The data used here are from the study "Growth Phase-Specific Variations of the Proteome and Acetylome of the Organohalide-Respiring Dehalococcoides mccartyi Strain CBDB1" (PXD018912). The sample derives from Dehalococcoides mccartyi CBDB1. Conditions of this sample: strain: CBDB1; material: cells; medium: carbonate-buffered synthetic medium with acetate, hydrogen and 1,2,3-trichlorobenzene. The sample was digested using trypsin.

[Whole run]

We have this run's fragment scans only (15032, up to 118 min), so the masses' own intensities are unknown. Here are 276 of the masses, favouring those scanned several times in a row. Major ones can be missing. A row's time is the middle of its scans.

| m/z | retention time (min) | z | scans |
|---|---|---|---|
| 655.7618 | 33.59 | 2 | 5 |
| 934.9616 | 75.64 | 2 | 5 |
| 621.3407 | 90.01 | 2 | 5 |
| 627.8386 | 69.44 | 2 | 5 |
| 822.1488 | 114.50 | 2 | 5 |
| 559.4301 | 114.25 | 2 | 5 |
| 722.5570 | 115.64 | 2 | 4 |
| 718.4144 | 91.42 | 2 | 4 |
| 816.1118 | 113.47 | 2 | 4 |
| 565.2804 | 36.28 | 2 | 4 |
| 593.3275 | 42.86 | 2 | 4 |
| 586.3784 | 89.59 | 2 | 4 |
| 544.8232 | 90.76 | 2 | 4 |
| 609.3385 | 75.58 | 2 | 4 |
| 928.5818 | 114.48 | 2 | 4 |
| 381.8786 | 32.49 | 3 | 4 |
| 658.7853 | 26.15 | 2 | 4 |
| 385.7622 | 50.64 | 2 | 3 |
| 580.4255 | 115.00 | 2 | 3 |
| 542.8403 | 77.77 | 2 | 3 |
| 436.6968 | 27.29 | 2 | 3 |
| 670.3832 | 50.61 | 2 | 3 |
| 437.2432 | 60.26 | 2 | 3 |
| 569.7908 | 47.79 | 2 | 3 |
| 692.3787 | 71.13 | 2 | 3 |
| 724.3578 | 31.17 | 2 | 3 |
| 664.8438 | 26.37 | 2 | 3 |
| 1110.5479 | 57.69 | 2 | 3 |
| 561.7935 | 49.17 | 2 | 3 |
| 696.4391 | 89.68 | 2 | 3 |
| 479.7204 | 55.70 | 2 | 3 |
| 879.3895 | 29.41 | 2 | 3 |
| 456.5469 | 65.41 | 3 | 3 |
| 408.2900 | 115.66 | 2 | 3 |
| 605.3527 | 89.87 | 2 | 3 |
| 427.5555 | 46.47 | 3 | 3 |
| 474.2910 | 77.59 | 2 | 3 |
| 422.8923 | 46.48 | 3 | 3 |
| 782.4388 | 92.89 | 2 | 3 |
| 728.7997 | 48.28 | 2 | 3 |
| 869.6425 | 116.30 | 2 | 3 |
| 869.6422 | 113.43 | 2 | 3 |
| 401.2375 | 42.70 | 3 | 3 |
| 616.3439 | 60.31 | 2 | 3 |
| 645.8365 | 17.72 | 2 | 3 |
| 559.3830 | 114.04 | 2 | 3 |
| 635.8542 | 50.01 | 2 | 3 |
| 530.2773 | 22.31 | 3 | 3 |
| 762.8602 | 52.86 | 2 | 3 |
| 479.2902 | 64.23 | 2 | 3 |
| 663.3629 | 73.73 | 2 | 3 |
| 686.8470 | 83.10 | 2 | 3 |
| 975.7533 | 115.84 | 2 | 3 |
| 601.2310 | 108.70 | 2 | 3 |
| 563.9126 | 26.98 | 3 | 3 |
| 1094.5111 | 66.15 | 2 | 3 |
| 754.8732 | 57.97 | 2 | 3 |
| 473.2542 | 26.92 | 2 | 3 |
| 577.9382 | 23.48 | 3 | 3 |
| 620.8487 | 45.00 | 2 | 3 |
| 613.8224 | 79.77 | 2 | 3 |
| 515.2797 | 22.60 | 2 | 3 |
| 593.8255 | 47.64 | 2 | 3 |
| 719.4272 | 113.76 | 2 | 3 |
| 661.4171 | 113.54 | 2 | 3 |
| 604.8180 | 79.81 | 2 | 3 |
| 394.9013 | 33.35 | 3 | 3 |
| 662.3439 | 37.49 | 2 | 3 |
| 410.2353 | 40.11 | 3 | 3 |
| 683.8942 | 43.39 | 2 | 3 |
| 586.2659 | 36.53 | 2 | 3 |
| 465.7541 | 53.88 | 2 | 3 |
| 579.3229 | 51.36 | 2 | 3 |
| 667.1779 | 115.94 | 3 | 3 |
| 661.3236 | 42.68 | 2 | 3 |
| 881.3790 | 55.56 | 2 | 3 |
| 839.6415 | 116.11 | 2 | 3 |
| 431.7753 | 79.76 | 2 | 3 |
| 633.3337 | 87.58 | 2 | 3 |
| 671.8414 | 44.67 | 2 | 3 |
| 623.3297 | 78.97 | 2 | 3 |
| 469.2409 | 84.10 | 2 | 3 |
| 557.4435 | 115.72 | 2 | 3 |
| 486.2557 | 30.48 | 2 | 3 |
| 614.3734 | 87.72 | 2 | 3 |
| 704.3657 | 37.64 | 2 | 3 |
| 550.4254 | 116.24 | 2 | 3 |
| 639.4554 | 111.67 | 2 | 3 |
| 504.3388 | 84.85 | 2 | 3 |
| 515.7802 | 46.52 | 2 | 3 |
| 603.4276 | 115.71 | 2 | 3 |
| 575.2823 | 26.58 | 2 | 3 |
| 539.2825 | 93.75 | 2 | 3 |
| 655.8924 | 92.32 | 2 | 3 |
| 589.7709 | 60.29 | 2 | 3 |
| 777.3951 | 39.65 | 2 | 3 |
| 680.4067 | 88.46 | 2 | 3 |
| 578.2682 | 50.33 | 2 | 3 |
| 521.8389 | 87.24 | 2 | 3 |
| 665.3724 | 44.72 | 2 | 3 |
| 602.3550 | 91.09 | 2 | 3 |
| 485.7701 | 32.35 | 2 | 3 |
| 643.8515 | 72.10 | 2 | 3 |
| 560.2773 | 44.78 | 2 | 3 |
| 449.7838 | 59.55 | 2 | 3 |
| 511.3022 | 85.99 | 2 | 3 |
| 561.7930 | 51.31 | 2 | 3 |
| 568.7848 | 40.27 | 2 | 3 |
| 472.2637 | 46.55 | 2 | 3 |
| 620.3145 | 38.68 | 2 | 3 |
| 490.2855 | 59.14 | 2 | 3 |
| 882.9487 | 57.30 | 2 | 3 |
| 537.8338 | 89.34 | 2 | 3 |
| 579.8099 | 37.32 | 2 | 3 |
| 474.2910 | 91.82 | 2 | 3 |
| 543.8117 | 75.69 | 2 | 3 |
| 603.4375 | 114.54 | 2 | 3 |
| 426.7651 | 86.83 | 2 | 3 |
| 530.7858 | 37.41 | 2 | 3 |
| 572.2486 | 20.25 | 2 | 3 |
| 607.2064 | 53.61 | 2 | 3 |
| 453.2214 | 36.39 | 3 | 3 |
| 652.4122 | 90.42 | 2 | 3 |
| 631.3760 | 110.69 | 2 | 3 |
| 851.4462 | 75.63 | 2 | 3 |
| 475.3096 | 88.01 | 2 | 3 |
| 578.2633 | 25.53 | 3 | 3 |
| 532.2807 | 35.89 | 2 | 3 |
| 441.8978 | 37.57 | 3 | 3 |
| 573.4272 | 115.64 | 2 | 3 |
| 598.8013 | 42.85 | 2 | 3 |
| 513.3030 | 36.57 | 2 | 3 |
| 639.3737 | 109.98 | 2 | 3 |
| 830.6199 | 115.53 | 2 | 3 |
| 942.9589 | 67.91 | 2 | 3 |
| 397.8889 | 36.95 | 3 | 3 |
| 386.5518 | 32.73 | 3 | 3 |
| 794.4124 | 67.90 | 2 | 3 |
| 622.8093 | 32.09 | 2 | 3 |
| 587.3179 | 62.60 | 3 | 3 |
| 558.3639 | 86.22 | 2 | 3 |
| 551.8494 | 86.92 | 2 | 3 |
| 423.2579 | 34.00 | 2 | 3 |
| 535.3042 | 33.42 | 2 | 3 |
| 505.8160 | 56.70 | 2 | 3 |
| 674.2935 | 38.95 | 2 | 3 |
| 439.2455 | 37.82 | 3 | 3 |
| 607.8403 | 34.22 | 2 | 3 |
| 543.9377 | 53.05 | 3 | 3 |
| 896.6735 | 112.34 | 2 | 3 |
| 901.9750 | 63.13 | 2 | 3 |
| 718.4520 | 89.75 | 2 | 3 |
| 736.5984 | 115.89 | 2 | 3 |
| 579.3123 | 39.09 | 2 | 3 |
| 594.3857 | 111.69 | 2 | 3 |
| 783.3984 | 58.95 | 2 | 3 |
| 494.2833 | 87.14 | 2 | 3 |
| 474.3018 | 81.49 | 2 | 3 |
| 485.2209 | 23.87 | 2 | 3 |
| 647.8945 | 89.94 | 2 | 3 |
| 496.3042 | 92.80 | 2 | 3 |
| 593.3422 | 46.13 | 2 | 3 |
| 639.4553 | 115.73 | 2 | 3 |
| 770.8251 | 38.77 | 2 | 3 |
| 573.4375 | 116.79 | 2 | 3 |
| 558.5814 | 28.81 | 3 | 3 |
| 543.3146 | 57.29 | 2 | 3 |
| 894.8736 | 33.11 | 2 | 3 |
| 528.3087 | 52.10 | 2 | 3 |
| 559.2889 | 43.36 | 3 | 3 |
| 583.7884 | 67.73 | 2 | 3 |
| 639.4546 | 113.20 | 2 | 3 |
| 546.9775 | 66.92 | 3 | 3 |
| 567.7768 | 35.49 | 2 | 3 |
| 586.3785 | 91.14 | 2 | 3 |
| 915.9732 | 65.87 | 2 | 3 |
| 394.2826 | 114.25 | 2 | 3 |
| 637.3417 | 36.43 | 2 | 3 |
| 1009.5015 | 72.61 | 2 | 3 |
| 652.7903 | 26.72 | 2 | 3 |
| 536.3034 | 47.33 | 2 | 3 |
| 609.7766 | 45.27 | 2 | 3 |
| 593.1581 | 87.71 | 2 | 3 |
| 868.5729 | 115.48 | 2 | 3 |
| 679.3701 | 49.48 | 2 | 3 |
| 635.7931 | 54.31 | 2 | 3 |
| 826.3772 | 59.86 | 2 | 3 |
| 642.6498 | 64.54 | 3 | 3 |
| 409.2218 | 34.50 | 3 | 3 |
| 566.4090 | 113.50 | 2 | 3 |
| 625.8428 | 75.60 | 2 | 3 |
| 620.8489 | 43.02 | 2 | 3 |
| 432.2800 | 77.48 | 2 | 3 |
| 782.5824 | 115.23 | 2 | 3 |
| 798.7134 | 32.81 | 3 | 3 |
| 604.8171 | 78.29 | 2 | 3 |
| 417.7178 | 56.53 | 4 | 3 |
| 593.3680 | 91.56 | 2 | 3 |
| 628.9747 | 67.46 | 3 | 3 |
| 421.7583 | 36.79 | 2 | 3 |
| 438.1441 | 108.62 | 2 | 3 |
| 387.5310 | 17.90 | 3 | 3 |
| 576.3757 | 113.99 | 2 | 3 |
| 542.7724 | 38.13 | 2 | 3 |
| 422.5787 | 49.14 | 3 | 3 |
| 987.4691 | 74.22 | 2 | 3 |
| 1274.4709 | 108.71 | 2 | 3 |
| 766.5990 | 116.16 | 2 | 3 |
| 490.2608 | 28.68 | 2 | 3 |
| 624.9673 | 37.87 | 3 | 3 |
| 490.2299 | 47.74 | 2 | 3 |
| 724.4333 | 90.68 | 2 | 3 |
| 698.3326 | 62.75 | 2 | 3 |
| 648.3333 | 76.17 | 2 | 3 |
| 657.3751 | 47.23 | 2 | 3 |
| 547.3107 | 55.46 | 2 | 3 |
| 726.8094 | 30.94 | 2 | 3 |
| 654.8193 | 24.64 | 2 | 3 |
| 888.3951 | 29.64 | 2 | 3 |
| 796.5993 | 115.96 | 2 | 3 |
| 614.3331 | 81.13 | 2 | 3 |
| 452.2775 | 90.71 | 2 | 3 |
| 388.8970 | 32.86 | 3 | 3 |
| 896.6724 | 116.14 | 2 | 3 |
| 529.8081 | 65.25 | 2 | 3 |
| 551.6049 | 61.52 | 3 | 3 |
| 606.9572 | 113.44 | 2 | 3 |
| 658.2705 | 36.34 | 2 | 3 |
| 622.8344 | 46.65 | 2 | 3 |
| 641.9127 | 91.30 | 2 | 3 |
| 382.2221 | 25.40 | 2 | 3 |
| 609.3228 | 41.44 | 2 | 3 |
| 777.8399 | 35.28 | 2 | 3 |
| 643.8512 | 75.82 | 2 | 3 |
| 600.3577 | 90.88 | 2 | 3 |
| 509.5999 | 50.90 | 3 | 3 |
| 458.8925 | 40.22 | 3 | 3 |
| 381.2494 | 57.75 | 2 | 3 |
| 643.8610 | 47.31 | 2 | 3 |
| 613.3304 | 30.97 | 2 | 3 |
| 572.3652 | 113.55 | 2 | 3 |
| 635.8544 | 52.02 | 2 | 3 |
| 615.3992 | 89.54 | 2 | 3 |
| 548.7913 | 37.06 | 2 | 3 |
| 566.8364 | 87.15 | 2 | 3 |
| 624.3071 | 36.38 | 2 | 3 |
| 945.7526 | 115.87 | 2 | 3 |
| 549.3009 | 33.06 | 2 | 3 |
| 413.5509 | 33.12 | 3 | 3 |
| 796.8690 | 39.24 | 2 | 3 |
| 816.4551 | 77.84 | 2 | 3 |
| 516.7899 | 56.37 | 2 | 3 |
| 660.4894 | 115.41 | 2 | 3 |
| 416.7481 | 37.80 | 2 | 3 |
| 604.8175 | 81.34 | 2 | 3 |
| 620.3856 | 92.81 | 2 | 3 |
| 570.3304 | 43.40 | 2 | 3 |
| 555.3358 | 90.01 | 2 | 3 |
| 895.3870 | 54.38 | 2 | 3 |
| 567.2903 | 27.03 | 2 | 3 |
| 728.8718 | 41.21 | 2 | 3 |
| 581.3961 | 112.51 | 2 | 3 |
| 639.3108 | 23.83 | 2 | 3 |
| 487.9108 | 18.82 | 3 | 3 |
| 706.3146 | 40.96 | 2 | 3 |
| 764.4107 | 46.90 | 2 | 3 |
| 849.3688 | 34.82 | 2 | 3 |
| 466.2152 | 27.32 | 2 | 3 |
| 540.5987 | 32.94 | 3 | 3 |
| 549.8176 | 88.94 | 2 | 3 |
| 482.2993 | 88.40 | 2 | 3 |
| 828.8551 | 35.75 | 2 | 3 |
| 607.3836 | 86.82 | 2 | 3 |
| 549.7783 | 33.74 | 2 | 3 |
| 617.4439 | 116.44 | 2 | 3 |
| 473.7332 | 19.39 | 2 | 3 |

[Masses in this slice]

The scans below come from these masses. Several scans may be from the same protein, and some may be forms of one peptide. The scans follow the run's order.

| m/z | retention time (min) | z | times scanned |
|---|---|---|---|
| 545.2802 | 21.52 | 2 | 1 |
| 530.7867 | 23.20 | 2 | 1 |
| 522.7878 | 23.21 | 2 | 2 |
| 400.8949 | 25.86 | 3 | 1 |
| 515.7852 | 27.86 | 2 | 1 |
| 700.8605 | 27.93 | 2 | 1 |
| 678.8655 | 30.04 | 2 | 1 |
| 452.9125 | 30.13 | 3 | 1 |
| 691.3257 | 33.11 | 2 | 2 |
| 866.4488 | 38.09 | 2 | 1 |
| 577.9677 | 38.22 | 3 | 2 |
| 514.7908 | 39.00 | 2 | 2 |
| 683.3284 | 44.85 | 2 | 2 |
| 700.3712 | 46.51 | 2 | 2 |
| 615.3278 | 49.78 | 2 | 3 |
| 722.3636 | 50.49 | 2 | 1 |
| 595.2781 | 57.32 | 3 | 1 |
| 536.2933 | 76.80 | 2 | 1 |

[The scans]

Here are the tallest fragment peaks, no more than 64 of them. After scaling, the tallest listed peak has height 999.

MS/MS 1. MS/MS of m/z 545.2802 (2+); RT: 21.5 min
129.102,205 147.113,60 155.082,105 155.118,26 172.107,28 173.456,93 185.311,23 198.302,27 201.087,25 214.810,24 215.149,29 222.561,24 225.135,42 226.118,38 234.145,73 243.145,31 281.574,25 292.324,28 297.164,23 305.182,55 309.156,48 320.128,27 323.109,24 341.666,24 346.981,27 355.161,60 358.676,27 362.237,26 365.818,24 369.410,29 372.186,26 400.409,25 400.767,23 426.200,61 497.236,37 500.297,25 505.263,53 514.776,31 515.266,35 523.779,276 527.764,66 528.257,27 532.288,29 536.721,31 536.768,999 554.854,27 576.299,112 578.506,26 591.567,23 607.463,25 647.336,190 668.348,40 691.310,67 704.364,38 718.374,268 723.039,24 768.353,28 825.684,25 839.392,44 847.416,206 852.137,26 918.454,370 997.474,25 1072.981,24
Proposed sequence: [Carbamyl]-KAEAAAAEASK (probable)
Protein: Methyl-accepting transducer domain-containing protein (cbdbA727, A0A916NZ72)
Fragment assignments: 147.113 y1; 234.145 y2; 305.182 y3; 505.263 y5; 576.299 y6; 647.336 y7; 718.374 y8; 847.416 y9; 918.454 y10; 172.107 b1; 243.145 b2; 372.186 b3; 129.102 y1-18; 225.135 b2-18; 226.118 b2-17; 355.161 b3-17; 426.200 b4-17; 497.236 b5-17; 768.353 b8-17; 839.392 b9-17; 215.149 a2; 536.768 prec-17(2+); 201.087 AE internal

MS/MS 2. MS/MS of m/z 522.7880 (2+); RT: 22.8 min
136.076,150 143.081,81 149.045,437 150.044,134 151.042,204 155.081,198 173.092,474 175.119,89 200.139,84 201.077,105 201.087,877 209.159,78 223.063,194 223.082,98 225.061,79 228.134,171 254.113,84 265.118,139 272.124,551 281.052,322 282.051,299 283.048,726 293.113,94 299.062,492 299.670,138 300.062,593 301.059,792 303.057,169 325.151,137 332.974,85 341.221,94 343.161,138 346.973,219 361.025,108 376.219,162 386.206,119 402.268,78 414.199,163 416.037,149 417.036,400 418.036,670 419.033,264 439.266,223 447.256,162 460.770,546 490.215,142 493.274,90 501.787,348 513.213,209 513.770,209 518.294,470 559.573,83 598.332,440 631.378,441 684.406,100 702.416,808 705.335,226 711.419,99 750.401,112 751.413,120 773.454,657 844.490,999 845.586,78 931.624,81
Proposed sequence: AEAAALAATQK (confident)
Protein: Methyl-accepting transducer domain-containing protein (cbdbA727, A0A916NZ72)
Fragment assignments: 376.219 y3; 447.256 y4; 518.294 y5; 631.378 y6; 702.416 y7; 773.454 y8; 844.490 y9; 201.087 b2; 272.124 b3; 343.161 b4; 414.199 b5; 684.406 y7-18; 254.113 b3-18; 325.151 b4-18; 173.092 a2; 386.206 a5

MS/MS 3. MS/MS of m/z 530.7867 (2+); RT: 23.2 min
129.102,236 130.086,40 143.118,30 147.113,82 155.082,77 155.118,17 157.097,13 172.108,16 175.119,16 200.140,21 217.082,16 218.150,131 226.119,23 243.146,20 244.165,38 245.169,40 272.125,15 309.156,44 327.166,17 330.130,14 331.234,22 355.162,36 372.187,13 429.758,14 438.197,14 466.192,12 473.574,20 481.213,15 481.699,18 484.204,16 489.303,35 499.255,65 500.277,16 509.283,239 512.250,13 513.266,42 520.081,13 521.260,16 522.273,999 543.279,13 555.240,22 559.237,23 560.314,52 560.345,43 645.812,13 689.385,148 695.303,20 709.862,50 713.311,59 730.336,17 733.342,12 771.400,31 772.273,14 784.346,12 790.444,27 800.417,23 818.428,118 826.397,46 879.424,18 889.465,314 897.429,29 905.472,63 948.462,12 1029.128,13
Proposed sequence: [Carbamyl]-KAEEASAIAK (probable)
Protein: Methyl-accepting transducer domain-containing protein (cbdbA727, A0A916NZ72)
Fragment assignments: 147.113 y1; 218.150 y2; 331.234 y3; 489.303 y5; 560.345 y6; 689.385 y7; 818.428 y8; 889.465 y9; 172.108 b1; 243.146 b2; 372.187 b3; 730.336 b7; 129.102 y1-18; 130.086 y1-17; 200.140 y2-18; 800.417 y8-18; 226.119 b2-17; 355.162 b3-17; 484.204 b4-17; 555.240 b5-17; 713.311 b7-17; 826.397 b8-17; 897.429 b9-17; 522.273 prec-17(2+); 330.130 AEE internal

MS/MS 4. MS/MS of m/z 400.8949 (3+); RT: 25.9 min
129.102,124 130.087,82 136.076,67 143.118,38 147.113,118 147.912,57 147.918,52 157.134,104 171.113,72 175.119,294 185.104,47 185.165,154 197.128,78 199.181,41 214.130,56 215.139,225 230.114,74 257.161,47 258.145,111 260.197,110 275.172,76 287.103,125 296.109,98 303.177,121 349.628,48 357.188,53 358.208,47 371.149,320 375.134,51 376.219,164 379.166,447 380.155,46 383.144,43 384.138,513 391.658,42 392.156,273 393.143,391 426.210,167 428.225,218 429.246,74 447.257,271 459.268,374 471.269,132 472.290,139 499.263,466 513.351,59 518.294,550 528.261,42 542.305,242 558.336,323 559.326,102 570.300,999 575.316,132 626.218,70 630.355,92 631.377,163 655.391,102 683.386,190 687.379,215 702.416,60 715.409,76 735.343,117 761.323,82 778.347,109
Compared with scan 2, the neutral mass is about 156.10 Da heavier. Shared peaks include scan 2's y3, y4, y5, y6 and y7. Shifted by that mass: scan 2's b2 to 357.188 (b3 here), b3 to 428.225 (b4 here), b4 to 499.263 (b5 here), b5 to 570.300 (b6 here).
Proposed sequence: RAEAAALAATQK (confident)
Protein: Methyl-accepting transducer domain-containing protein (cbdbA727, A0A916NZ72)
Fragment assignments: 147.113 y1; 275.172 y2; 376.219 y3; 447.257 y4; 518.294 y5; 631.377 y6; 702.416 y7; 357.188 b3; 428.225 b4; 499.263 b5; 570.300 b6; 683.386 b7; 129.102 y1-18; 130.087 y1-17; 257.161 y2-18; 258.145 y2-17; 358.208 y3-18; 429.246 y4-18; 471.269 a5; 542.305 a6; 655.391 a7

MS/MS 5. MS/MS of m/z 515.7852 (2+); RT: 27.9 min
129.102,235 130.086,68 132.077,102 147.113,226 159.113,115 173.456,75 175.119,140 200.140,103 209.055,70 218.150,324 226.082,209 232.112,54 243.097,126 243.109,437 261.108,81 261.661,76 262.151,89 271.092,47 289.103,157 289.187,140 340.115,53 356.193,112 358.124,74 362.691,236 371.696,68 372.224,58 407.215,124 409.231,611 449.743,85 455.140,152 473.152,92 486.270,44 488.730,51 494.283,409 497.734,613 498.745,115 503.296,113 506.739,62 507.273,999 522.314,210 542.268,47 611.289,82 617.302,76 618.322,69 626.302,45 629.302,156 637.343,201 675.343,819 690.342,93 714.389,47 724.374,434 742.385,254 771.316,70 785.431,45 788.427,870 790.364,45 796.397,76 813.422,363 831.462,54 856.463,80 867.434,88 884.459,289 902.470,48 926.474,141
Proposed sequence: [Carbamyl]-RAEAASLAAK (likely)
Protein: Methyl-accepting transducer domain-containing protein (cbdbA727, A0A916NZ72), if the peptide is right
Fragment assignments: 147.113 y1; 218.150 y2; 289.187 y3; 831.462 y9; 542.268 b5; 629.302 b6; 742.385 b7; 371.696 b7(2+); 813.422 b8; 407.215 b8(2+); 884.459 b9; 129.102 y1-18; 130.086 y1-17; 200.140 y2-18; 611.289 b6-18; 724.374 b7-18; 362.691 b7-18(2+); 796.397 b8-17; 867.434 b9-17; 714.389 a7; 785.431 a8; 856.463 a9; 507.273 prec-17(2+)

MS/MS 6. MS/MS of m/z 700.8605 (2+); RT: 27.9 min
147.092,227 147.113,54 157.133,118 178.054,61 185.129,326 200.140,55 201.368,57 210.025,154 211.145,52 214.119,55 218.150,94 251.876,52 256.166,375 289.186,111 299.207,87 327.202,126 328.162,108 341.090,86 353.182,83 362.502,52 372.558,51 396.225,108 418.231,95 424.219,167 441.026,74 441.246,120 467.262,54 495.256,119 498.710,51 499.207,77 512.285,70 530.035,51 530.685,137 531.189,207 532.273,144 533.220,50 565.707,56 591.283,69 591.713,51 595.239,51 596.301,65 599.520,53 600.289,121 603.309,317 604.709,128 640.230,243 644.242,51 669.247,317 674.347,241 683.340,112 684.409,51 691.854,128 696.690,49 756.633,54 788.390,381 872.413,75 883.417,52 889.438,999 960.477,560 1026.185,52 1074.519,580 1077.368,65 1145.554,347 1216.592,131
Proposed sequence: LAAANATNAANEAAK (confident)
Protein: Methyl-accepting transducer domain-containing protein (cbdbA727, A0A916NZ72)
Fragment assignments: 147.113 y1; 218.150 y2; 289.186 y3; 418.231 y4; 532.273 y5; 603.309 y6; 674.347 y7; 788.390 y8; 889.438 y9; 960.477 y10; 1074.519 y11; 1145.554 y12; 1216.592 y13; 185.129 b2; 256.166 b3; 327.202 b4; 441.246 b5; 512.285 b6; 200.140 y2-18; 872.413 y9-17; 600.289 y13-17(2+); 424.219 b5-17; 495.256 b6-17; 596.301 b7-17; 157.133 a2; 299.207 a4; 691.854 prec-18(2+); 214.119 AAA internal; 328.162 AAAN internal

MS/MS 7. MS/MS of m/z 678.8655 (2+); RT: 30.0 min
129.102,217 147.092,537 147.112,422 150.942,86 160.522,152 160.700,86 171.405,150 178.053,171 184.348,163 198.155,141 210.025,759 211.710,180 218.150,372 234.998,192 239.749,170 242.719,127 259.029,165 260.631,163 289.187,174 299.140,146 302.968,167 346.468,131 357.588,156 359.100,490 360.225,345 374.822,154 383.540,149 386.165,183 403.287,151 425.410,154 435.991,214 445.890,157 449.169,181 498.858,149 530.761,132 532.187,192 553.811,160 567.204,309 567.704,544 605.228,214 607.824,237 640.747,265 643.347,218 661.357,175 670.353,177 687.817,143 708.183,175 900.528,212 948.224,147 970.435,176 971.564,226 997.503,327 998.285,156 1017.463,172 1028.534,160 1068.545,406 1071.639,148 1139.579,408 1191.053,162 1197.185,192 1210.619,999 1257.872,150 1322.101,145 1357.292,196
Proposed sequence: AANEAALRAEAAAK (confident)
Protein: Methyl-accepting transducer domain-containing protein (cbdbA727, A0A916NZ72)
Fragment assignments: 147.112 y1; 218.150 y2; 289.187 y3; 360.225 y4; 900.528 y9; 971.564 y10; 607.824 y12(2+); 643.347 y13(2+); 386.165 b4; 997.503 b10; 1068.545 b11; 1139.579 b12; 1210.619 b13; 129.102 y1-18; 670.353 prec-17(2+)

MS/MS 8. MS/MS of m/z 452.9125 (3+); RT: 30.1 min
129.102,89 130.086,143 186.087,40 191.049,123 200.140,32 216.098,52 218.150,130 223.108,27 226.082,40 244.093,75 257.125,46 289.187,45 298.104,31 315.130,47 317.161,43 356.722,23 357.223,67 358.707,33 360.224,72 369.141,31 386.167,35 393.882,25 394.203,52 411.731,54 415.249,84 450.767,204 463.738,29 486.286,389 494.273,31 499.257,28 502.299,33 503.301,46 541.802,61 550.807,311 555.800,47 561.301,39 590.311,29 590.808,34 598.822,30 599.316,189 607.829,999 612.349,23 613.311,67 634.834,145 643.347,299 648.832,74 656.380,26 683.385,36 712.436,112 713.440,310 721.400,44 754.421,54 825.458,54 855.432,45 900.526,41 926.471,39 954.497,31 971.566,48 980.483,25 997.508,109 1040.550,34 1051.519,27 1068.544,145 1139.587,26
The same neutral mass as scan 7, at another charge and at about the same time. The peaks in common include that scan's b12, y2, y3, y4, y9, y10, y12(2+) and y13(2+).
Proposed sequence: AANEAALRAEAAAK (confident)
Protein: Methyl-accepting transducer domain-containing protein (cbdbA727, A0A916NZ72)
Fragment assignments: 218.150 y2; 289.187 y3; 360.224 y4; 358.707 y7(2+); 415.249 y8(2+); 900.526 y9; 450.767 y9(2+); 971.566 y10; 486.286 y10(2+); 550.807 y11(2+); 607.829 y12(2+); 643.347 y13(2+); 257.125 b3; 386.167 b4; 997.508 b10; 499.257 b10(2+); 1068.544 b11; 1139.587 b12; 129.102 y1-18; 130.086 y1-17; 200.140 y2-18; 541.802 y11-18(2+); 598.822 y12-18(2+); 599.316 y12-17(2+); 634.834 y13-17(2+); 369.141 b4-17; 980.483 b10-17; 1051.519 b11-17; 1040.550 a11; 186.087 AN internal; 216.098 NE-28 internal; 226.082 NE-18 internal; 244.093 NE internal; 315.130 ANE internal

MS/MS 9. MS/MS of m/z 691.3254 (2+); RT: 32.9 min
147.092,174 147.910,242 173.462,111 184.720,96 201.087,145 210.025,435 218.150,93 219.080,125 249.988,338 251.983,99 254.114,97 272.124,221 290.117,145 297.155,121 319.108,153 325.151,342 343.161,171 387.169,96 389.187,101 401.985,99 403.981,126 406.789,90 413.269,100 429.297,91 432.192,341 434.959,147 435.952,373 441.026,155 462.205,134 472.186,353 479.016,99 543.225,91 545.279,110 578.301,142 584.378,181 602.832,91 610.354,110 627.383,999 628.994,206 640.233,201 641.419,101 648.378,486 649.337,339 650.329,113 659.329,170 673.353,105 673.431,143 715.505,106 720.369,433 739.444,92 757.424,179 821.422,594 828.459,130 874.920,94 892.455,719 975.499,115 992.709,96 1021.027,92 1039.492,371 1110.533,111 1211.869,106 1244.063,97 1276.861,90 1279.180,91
Proposed sequence: EAAAM[Oxidation]ATAAAM[Oxidation]AAAK (confident)
Protein: Methyl-accepting transducer domain-containing protein (cbdbA727, A0A916NZ72)
Fragment assignments: 218.150 y2; 578.301 y6; 649.337 y7; 720.369 y8; 821.422 y9; 892.455 y10; 1039.492 y11; 1110.533 y12; 201.087 b2; 272.124 b3; 343.161 b4; 757.424 y9-64; 828.459 y10-64; 975.499 y11-64; 254.114 b3-18; 325.151 b4-18; 472.186 b5-18; 543.225 b6-18; 659.329 prec-64(2+); 290.117 AAM[Oxidation] internal

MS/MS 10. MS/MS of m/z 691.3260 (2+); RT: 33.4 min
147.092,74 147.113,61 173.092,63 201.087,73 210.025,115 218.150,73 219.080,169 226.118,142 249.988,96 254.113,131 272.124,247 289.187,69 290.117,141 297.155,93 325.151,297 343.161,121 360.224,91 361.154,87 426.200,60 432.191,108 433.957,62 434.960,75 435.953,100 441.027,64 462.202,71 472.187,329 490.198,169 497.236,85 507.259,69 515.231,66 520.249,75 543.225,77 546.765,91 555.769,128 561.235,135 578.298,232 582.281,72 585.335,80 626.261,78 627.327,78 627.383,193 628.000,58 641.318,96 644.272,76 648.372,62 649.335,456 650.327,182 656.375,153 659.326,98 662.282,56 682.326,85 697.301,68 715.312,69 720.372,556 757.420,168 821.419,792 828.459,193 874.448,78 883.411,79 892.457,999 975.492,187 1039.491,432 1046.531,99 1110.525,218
The same precursor as scan 9. Recurring here: that scan's y2, y6, y7, y8, y9, y10, y11 and y12.
Proposed sequence: EAAAM[Oxidation]ATAAAM[Oxidation]AAAK (confident)
Protein: Methyl-accepting transducer domain-containing protein (cbdbA727, A0A916NZ72)
Fragment assignments: 147.113 y1; 218.150 y2; 289.187 y3; 360.224 y4; 507.259 y5; 578.298 y6; 649.335 y7; 720.372 y8; 821.419 y9; 892.457 y10; 1039.491 y11; 520.249 y11(2+); 1110.525 y12; 555.769 y12(2+); 201.087 b2; 272.124 b3; 343.161 b4; 490.198 b5; 561.235 b6; 662.282 b7; 585.335 y7-64; 656.375 y8-64; 757.420 y9-64; 828.459 y10-64; 874.448 y10-18; 975.492 y11-64; 1046.531 y12-64; 546.765 y12-18(2+); 582.281 y13-18(2+); 254.113 b3-18; 325.151 b4-18; 426.200 b5-64; 472.187 b5-18; 497.236 b6-64; 543.225 b6-18; 644.272 b7-18; 715.312 b8-18; 173.092 a2; 462.202 a5; 659.326 prec-64(2+); 682.326 prec-18(2+); 219.080 AM[Oxidation] internal; 290.117 AAM[Oxidation] internal; 361.154 AAAM[Oxidation] internal

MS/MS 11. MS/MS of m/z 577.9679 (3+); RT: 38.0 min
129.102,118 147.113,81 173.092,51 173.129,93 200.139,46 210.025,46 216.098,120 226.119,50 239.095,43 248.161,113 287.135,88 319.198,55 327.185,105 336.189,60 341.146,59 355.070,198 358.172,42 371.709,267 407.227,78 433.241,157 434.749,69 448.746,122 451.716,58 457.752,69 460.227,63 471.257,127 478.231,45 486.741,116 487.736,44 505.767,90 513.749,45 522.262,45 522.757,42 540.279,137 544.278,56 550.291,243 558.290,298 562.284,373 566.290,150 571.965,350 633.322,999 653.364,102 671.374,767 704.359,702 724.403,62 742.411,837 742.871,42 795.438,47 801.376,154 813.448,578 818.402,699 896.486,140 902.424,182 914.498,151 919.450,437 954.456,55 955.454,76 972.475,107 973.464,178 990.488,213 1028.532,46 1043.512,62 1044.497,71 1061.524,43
Proposed sequence: KAEAASLAATNAAENATK (confident)
Protein: Methyl-accepting transducer domain-containing protein (cbdbA727, A0A916NZ72)
Fragment assignments: 147.113 y1; 248.161 y2; 319.198 y3; 433.241 y4; 562.284 y5; 633.322 y6; 704.359 y7; 818.402 y8; 919.450 y9; 460.227 y9(2+); 990.488 y10; 1061.524 y11; 200.139 b2; 471.257 b5; 558.290 b6; 671.374 b7; 336.189 b7(2+); 742.411 b8; 371.709 b8(2+); 813.448 b9; 407.227 b9(2+); 914.498 b10; 457.752 b10(2+); 1028.532 b11; 550.291 b12(2+); 742.871 b16(2+); 129.102 y1-18; 544.278 y5-18; 801.376 y8-17; 902.424 y9-17; 451.716 y9-17(2+); 972.475 y10-18; 973.464 y10-17; 486.741 y10-18(2+); 1043.512 y11-18; 1044.497 y11-17; 522.262 y11-18(2+); 522.757 y11-17(2+); 540.279 b6-18; 653.364 b7-18; 327.185 b7-18(2+); 724.403 b8-18; 795.438 b9-18; 896.486 b10-18; 448.746 b10-18(2+); 505.767 b11-18(2+); 571.965 prec-18(3+); 173.092 AT internal; 216.098 TN internal; 287.135 ATN internal; 358.172 AATN internal

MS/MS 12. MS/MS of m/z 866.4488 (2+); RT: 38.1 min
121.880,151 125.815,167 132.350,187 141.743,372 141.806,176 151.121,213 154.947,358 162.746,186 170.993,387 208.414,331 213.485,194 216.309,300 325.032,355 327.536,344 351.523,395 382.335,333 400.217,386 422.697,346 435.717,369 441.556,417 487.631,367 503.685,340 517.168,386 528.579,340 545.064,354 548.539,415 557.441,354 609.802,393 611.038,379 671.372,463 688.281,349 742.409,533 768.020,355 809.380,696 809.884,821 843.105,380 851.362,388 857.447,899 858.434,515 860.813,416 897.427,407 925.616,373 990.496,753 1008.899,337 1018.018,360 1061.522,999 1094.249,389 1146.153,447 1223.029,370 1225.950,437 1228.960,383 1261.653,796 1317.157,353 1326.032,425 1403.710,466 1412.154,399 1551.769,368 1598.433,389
Same neutral mass as scan 11, at another charge and at about the same time. The peaks in common include scan 11's b7, b8 and y11.
Proposed sequence: KAEAASLAATNAAENATK (probable)
Protein: Methyl-accepting transducer domain-containing protein (cbdbA727, A0A916NZ72)
Fragment assignments: 1061.522 y11; 1403.710 y15; 400.217 b4; 671.372 b7; 742.409 b8; 857.447 prec-18(2+)

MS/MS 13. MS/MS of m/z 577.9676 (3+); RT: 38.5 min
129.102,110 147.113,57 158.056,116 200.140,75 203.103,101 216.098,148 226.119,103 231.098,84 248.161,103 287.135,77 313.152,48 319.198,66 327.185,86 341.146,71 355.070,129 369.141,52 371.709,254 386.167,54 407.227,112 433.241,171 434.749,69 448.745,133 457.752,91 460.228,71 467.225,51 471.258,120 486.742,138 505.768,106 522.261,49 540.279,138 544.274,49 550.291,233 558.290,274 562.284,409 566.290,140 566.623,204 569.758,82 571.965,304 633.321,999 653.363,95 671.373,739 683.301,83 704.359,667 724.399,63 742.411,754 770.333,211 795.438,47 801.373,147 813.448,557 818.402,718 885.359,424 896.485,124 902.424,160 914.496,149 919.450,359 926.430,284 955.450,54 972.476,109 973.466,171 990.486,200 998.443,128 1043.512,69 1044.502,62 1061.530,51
Same precursor as scan 11. Shared peaks include that scan's y5, y6, y7, y8, y9, y9(2+), y10 and y11.
Proposed sequence: KAEAASLAATNAAENATK (confident)
Protein: Methyl-accepting transducer domain-containing protein (cbdbA727, A0A916NZ72)
Fragment assignments: 147.113 y1; 248.161 y2; 319.198 y3; 433.241 y4; 562.284 y5; 633.321 y6; 704.359 y7; 818.402 y8; 919.450 y9; 460.228 y9(2+); 990.486 y10; 1061.530 y11; 200.140 b2; 471.258 b5; 558.290 b6; 671.373 b7; 742.411 b8; 371.709 b8(2+); 813.448 b9; 407.227 b9(2+); 914.496 b10; 457.752 b10(2+); 550.291 b12(2+); 129.102 y1-18; 544.274 y5-18; 801.373 y8-17; 902.424 y9-17; 972.476 y10-18; 973.466 y10-17; 486.742 y10-18(2+); 1043.512 y11-18; 1044.502 y11-17; 522.261 y11-18(2+); 540.279 b6-18; 653.363 b7-18; 327.185 b7-18(2+); 724.399 b8-18; 795.438 b9-18; 896.485 b10-18; 448.745 b10-18(2+); 505.768 b11-18(2+); 571.965 prec-18(3+); 216.098 TN internal; 287.135 ATN internal; 386.167 NAAE internal

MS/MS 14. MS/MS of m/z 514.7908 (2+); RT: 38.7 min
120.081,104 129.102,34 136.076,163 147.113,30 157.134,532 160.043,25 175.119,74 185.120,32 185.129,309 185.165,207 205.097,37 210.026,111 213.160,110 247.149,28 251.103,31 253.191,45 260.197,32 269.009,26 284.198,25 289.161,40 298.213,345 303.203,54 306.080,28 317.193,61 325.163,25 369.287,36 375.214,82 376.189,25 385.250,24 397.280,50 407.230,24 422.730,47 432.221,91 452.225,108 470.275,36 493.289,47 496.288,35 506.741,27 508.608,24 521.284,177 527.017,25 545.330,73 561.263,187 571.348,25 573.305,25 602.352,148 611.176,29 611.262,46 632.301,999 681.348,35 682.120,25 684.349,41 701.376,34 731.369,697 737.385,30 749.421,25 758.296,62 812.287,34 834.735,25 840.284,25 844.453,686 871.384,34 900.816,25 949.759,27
Proposed sequence: AILVAEDAAR (confident)
Protein: Methyl-accepting transducer domain-containing protein (cbdbA727, A0A916NZ72)
Fragment assignments: 175.119 y1; 317.193 y3; 432.221 y4; 561.263 y5; 632.301 y6; 731.369 y7; 844.453 y8; 422.730 y8(2+); 185.129 b2; 298.213 b3; 397.280 b4; 157.134 a2; 369.287 a4; 185.165 LV-28 internal; 213.160 LV internal; 284.198 LVA internal

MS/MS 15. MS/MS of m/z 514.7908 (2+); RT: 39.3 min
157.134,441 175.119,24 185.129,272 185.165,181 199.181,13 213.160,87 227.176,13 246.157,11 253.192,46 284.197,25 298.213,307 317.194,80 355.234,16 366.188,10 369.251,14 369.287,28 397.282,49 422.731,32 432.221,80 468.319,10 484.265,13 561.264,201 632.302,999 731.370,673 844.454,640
The same precursor as scan 14. The peaks in common include that scan's y1, y3, y4, y5, y6, y7, y8 and y8(2+).
Proposed sequence: AILVAEDAAR (confident)
Protein: Methyl-accepting transducer domain-containing protein (cbdbA727, A0A916NZ72)
Fragment assignments: 175.119 y1; 246.157 y2; 317.194 y3; 432.221 y4; 561.264 y5; 632.302 y6; 731.370 y7; 366.188 y7(2+); 844.454 y8; 422.731 y8(2+); 185.129 b2; 298.213 b3; 397.282 b4; 468.319 b5; 157.134 a2; 369.287 a4; 185.165 LV-28 internal; 199.181 IL-28 internal; 213.160 LV internal; 227.176 IL internal; 284.197 LVA internal

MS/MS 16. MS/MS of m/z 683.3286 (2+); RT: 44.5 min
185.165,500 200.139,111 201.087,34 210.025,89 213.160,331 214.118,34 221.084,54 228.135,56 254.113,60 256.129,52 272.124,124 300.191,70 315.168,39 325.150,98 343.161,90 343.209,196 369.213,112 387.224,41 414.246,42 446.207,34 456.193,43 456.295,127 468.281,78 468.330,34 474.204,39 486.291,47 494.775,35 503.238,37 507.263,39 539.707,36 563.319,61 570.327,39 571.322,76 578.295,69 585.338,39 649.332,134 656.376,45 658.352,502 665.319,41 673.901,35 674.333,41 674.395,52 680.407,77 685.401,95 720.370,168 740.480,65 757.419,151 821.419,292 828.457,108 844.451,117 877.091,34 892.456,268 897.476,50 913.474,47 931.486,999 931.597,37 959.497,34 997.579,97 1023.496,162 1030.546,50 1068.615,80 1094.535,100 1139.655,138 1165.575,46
Relative to scan 9, this peptide measures about 15.99 Da lighter. The peaks in common include scan 9's b2, b3, b4, y6, y7, y8, y9 and y10. Moved by the same mass: scan 9's y11 to 1023.496, y12 to 1094.535.
Proposed sequence: EAAAMATAAAM[Oxidation]AAAK (confident)
Protein: Methyl-accepting transducer domain-containing protein (cbdbA727, A0A916NZ72)
Fragment assignments: 507.263 y5; 578.295 y6; 649.332 y7; 720.370 y8; 821.419 y9; 892.456 y10; 1023.496 y11; 1094.535 y12; 1165.575 y13; 201.087 b2; 272.124 b3; 343.161 b4; 474.204 b5; 200.139 y2-18; 585.338 y7-64; 656.376 y8-64; 757.419 y9-64; 828.457 y10-64; 959.497 y11-64; 254.113 b3-18; 325.150 b4-18; 456.193 b5-18; 315.168 a4; 446.207 a5; 214.118 AAA internal
Likely co-fragmented peptide: NIAAGAEPINLKR (2+), giving 228.135 b2; 740.480 y6; 997.579 y9; 1068.615 y10; 1139.655 y11

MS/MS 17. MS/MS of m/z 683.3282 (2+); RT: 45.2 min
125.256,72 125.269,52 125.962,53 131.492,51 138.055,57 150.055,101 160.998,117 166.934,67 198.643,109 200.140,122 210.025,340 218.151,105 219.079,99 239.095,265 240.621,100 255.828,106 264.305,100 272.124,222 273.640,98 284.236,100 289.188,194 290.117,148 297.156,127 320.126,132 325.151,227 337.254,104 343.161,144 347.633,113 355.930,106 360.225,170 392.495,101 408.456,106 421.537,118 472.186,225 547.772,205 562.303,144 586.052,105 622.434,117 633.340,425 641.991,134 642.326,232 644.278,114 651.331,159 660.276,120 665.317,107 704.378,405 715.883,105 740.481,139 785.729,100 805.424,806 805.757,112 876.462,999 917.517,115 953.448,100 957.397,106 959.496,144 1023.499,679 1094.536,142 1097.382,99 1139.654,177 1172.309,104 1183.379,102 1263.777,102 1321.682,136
The same precursor as scan 16. A modification may sit on another residue here, which would move the fragments between the two sites. The peaks in common include that scan's b3, b4, y11 and y12.
Proposed sequence: EAAAM[Oxidation]ATAAAMAAAK (confident)
Protein: Methyl-accepting transducer domain-containing protein (cbdbA727, A0A916NZ72)
Fragment assignments: 218.151 y2; 289.188 y3; 360.225 y4; 562.303 y6; 633.340 y7; 704.378 y8; 805.424 y9; 876.462 y10; 1023.499 y11; 1094.536 y12; 547.772 y12(2+); 272.124 b3; 343.161 b4; 200.140 y2-18; 959.496 y11-64; 325.151 b4-18; 472.186 b5-18; 644.278 b7-18; 651.331 prec-64(2+); 219.079 AM[Oxidation] internal; 290.117 AAM[Oxidation] internal; 320.126 M[Oxidation]AT internal

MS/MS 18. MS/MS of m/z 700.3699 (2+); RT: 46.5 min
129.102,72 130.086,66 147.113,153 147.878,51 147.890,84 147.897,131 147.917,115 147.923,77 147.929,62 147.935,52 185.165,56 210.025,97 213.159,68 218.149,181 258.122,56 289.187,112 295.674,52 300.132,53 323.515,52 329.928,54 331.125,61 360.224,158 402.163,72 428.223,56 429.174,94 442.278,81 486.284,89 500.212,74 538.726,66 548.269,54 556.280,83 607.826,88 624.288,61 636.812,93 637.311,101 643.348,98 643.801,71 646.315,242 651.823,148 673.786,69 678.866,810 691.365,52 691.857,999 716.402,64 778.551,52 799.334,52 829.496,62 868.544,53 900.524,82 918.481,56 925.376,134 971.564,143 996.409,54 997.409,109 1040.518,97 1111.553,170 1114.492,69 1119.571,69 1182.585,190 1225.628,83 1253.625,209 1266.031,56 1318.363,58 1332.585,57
Compared with scan 7, the neutral mass is about 43.01 Da heavier. Shared peaks include scan 7's y1, y2, y3, y4, y9, y10, y12(2+) and y13(2+). Moved by the same mass: that scan's b4 to 429.174, b10 to 1040.518, b11 to 1111.553, b12 to 1182.585, b13 to 1253.625.
Proposed sequence: [Carbamyl]-AANEAALRAEAAAK (probable)
Protein: Methyl-accepting transducer domain-containing protein (cbdbA727, A0A916NZ72)
Fragment assignments: 147.113 y1; 218.149 y2; 289.187 y3; 360.224 y4; 716.402 y7; 829.496 y8; 900.524 y9; 971.564 y10; 486.284 y10(2+); 607.826 y12(2+); 643.348 y13(2+); 300.132 b3; 429.174 b4; 500.212 b5; 1040.518 b10; 1111.553 b11; 556.280 b11(2+); 1182.585 b12; 1253.625 b13; 129.102 y1-18; 130.086 y1-17; 1225.628 a13; 691.365 prec-18(2+); 691.857 prec-17(2+); 428.223 RAEA internal

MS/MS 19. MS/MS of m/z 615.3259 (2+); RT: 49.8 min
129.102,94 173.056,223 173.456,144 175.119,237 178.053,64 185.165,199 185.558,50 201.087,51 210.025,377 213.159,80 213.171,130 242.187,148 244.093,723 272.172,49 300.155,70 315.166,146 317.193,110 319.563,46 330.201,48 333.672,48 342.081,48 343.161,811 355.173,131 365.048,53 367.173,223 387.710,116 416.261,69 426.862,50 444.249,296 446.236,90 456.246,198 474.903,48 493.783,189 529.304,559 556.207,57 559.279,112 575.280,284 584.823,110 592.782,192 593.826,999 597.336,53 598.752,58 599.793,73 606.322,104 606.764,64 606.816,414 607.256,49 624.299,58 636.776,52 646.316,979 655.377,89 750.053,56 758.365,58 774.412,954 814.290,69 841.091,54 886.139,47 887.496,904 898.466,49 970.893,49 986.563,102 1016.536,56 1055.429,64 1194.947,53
Proposed sequence: [Carbamyl]-EAVLKAEEAAR (probable)
Protein: Methyl-accepting transducer domain-containing protein (cbdbA727, A0A916NZ72)
Fragment assignments: 175.119 y1; 317.193 y3; 446.236 y4; 575.280 y5; 646.316 y6; 774.412 y7; 387.710 y7(2+); 887.496 y8; 444.249 y8(2+); 986.563 y9; 493.783 y9(2+); 529.304 y10(2+); 173.056 b1; 244.093 b2; 343.161 b3; 456.246 b4; 655.377 b6; 315.166 a3; 606.322 prec-18(2+); 606.816 prec-17(2+); 185.165 VL-28 internal; 201.087 AE internal; 213.159 VL internal; 242.187 LK internal

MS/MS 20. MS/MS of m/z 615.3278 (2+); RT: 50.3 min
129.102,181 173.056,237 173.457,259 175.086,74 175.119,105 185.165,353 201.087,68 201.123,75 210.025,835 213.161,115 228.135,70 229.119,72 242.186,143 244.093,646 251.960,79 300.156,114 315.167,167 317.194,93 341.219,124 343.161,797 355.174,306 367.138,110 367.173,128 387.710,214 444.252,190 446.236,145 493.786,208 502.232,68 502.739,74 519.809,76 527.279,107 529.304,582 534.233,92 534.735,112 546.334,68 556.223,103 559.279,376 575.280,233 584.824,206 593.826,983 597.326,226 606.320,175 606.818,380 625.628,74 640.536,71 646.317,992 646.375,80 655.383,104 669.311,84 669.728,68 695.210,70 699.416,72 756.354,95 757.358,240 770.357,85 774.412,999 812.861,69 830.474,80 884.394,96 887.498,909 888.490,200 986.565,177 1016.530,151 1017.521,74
The same precursor as scan 19. Recurring here: scan 19's y6, y7, y7(2+), y8, y8(2+), y9, y9(2+) and y10(2+).
Proposed sequence: [Carbamyl]-EAVLKAEEAAR (probable)
Protein: Methyl-accepting transducer domain-containing protein (cbdbA727, A0A916NZ72)
Fragment assignments: 175.119 y1; 317.194 y3; 446.236 y4; 575.280 y5; 646.317 y6; 774.412 y7; 387.710 y7(2+); 887.498 y8; 444.252 y8(2+); 986.565 y9; 493.786 y9(2+); 529.304 y10(2+); 173.056 b1; 244.093 b2; 343.161 b3; 655.383 b6; 315.167 a3; 606.320 prec-18(2+); 606.818 prec-17(2+); 185.165 VL-28 internal; 201.087 AE internal; 213.161 VL internal; 242.186 LK internal

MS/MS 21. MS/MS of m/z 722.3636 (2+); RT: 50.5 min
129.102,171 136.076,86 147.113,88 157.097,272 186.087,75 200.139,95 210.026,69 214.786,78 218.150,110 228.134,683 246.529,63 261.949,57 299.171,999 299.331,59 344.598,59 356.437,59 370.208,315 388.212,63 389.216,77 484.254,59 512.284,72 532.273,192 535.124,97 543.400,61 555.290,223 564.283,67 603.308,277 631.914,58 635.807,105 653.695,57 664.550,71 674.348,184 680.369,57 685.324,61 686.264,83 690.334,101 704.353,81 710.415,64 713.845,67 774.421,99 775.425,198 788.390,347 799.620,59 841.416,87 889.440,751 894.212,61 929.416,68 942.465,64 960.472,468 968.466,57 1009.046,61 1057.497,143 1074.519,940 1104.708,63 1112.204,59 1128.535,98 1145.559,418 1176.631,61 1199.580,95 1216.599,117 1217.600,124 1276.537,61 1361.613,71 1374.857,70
Compared with scan 6, the neutral mass is about 43.01 Da heavier. Shared peaks include that scan's y6, y7, y8, y9, y10, y11, y12 and y13. Shifted by that mass: scan 6's b2 to 228.134, b3 to 299.171, b4 to 370.208, b5 to 484.254, b6 to 555.290.
Proposed sequence: [Carbamyl]-LAAANATNAANEAAK (probable)
Protein: Methyl-accepting transducer domain-containing protein (cbdbA727, A0A916NZ72)
Fragment assignments: 147.113 y1; 218.150 y2; 532.273 y5; 603.308 y6; 674.348 y7; 788.390 y8; 889.440 y9; 960.472 y10; 1074.519 y11; 1145.559 y12; 1216.599 y13; 157.097 b1; 228.134 b2; 299.171 b3; 370.208 b4; 484.254 b5; 555.290 b6; 841.416 b9; 942.465 y10-18; 1057.497 y11-17; 1128.535 y12-17; 635.807 y14-17(2+); 129.102 a1; 200.139 a2; 713.845 prec-17(2+); 186.087 AN internal; 1217.600 y13 13C

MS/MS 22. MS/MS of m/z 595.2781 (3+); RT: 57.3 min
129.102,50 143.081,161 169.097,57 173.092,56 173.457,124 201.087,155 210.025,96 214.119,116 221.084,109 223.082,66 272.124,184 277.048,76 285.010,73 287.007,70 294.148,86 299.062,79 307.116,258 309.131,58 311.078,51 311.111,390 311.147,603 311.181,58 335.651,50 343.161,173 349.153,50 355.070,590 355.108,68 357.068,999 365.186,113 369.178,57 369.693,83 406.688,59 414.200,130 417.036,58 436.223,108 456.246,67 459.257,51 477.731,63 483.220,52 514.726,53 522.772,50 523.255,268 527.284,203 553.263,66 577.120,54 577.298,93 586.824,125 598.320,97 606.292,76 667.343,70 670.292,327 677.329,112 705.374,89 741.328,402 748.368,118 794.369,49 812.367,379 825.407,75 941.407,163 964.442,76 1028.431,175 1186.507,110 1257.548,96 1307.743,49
Proposed sequence: AAAEAIASASEAAM[Oxidation]SAAM[Oxidation]K (confident)
Protein: Methyl-accepting transducer domain-containing protein (cbdbA727, A0A916NZ72)
Fragment assignments: 294.148 y2; 365.186 y3; 436.223 y4; 523.255 y5; 670.292 y6; 335.651 y6(2+); 741.328 y7; 812.367 y8; 406.688 y8(2+); 941.407 y9; 1028.431 y10; 514.726 y10(2+); 1186.507 y12; 1257.548 y13; 143.081 b2; 214.119 b3; 343.161 b4; 414.200 b5; 527.284 b6; 598.320 b7; 129.102 y1-18; 459.257 y5-64; 606.292 y6-64; 677.329 y7-64; 748.368 y8-64; 964.442 y10-64; 667.343 b8-18; 825.407 b10-18; 272.124 AAE internal

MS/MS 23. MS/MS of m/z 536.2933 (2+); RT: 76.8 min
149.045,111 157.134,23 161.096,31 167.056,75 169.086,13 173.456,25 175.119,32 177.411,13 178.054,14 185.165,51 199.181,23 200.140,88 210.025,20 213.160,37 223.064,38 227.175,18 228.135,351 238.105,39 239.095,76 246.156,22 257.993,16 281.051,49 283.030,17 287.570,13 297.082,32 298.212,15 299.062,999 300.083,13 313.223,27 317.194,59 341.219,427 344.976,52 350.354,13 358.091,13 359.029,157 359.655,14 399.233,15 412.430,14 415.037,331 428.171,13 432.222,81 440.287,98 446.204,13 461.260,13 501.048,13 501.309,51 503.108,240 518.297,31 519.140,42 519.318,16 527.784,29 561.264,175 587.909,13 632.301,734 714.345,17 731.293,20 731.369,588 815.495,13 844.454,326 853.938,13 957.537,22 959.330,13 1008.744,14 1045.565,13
Compared with scan 14, the neutral mass is about 43.01 Da heavier. Shared peaks include that scan's y1, y3, y4, y5, y6, y7 and y8. Shifted by that mass: scan 14's b2 to 228.135, b3 to 341.219, b4 to 440.287.
Proposed sequence: [Carbamyl]-AILVAEDAAR (probable)
Protein: Methyl-accepting transducer domain-containing protein (cbdbA727, A0A916NZ72)
Fragment assignments: 175.119 y1; 246.156 y2; 317.194 y3; 432.222 y4; 561.264 y5; 632.301 y6; 731.369 y7; 844.454 y8; 957.537 y9; 228.135 b2; 341.219 b3; 440.287 b4; 714.345 y7-17; 200.140 a2; 313.223 a3; 527.784 prec-17(2+); 185.165 LV-28 internal; 199.181 IL-28 internal; 213.160 LV internal; 227.175 IL internal

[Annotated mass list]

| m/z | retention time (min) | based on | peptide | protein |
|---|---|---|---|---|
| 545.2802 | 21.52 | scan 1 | [Carbamyl]-KAEAAAAEASK | cbdbA727 |
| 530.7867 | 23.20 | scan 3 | [Carbamyl]-KAEEASAIAK | cbdbA727 |
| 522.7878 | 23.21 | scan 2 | AEAAALAATQK | cbdbA727 |
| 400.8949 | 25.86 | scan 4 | RAEAAALAATQK | cbdbA727 |
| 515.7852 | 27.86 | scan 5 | [Carbamyl]-RAEAASLAAK (uncertain) | cbdbA727, if the peptide is right |
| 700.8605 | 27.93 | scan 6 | LAAANATNAANEAAK | cbdbA727 |
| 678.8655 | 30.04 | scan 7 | AANEAALRAEAAAK | cbdbA727 |
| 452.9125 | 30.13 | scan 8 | AANEAALRAEAAAK | cbdbA727 |
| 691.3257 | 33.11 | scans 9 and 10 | EAAAM[Oxidation]ATAAAM[Oxidation]AAAK | cbdbA727 |
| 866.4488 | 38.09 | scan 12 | KAEAASLAATNAAENATK | cbdbA727 |
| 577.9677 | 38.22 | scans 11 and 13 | KAEAASLAATNAAENATK | cbdbA727 |
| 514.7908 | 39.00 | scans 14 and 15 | AILVAEDAAR | cbdbA727 |
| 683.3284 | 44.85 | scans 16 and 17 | EAAAM[Oxidation]ATAAAMAAAK | cbdbA727 |
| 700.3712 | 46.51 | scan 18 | [Carbamyl]-AANEAALRAEAAAK | cbdbA727 |
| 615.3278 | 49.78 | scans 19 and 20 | [Carbamyl]-EAVLKAEEAAR | cbdbA727 |
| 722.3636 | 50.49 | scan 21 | [Carbamyl]-LAAANATNAANEAAK | cbdbA727 |
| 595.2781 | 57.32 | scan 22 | AAAEAIASASEAAM[Oxidation]SAAM[Oxidation]K | cbdbA727 |
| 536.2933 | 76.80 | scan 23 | [Carbamyl]-AILVAEDAAR | cbdbA727 |

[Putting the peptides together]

- Scans 1, 2, 3, 4, 6, 7, 8, 9, 10, 11, 12, 13, 14, 15, 16, 17, 18, 19, 20, 21, 22 and 23: 11 peptides of Methyl-accepting transducer domain-containing protein (cbdbA727, A0A916NZ72). These scans cover residues 233-261, 279-303, 312-325, 341-359, 374-394, 420-431 and 445-459 of its 843 residues. Scan 5 may belong here too.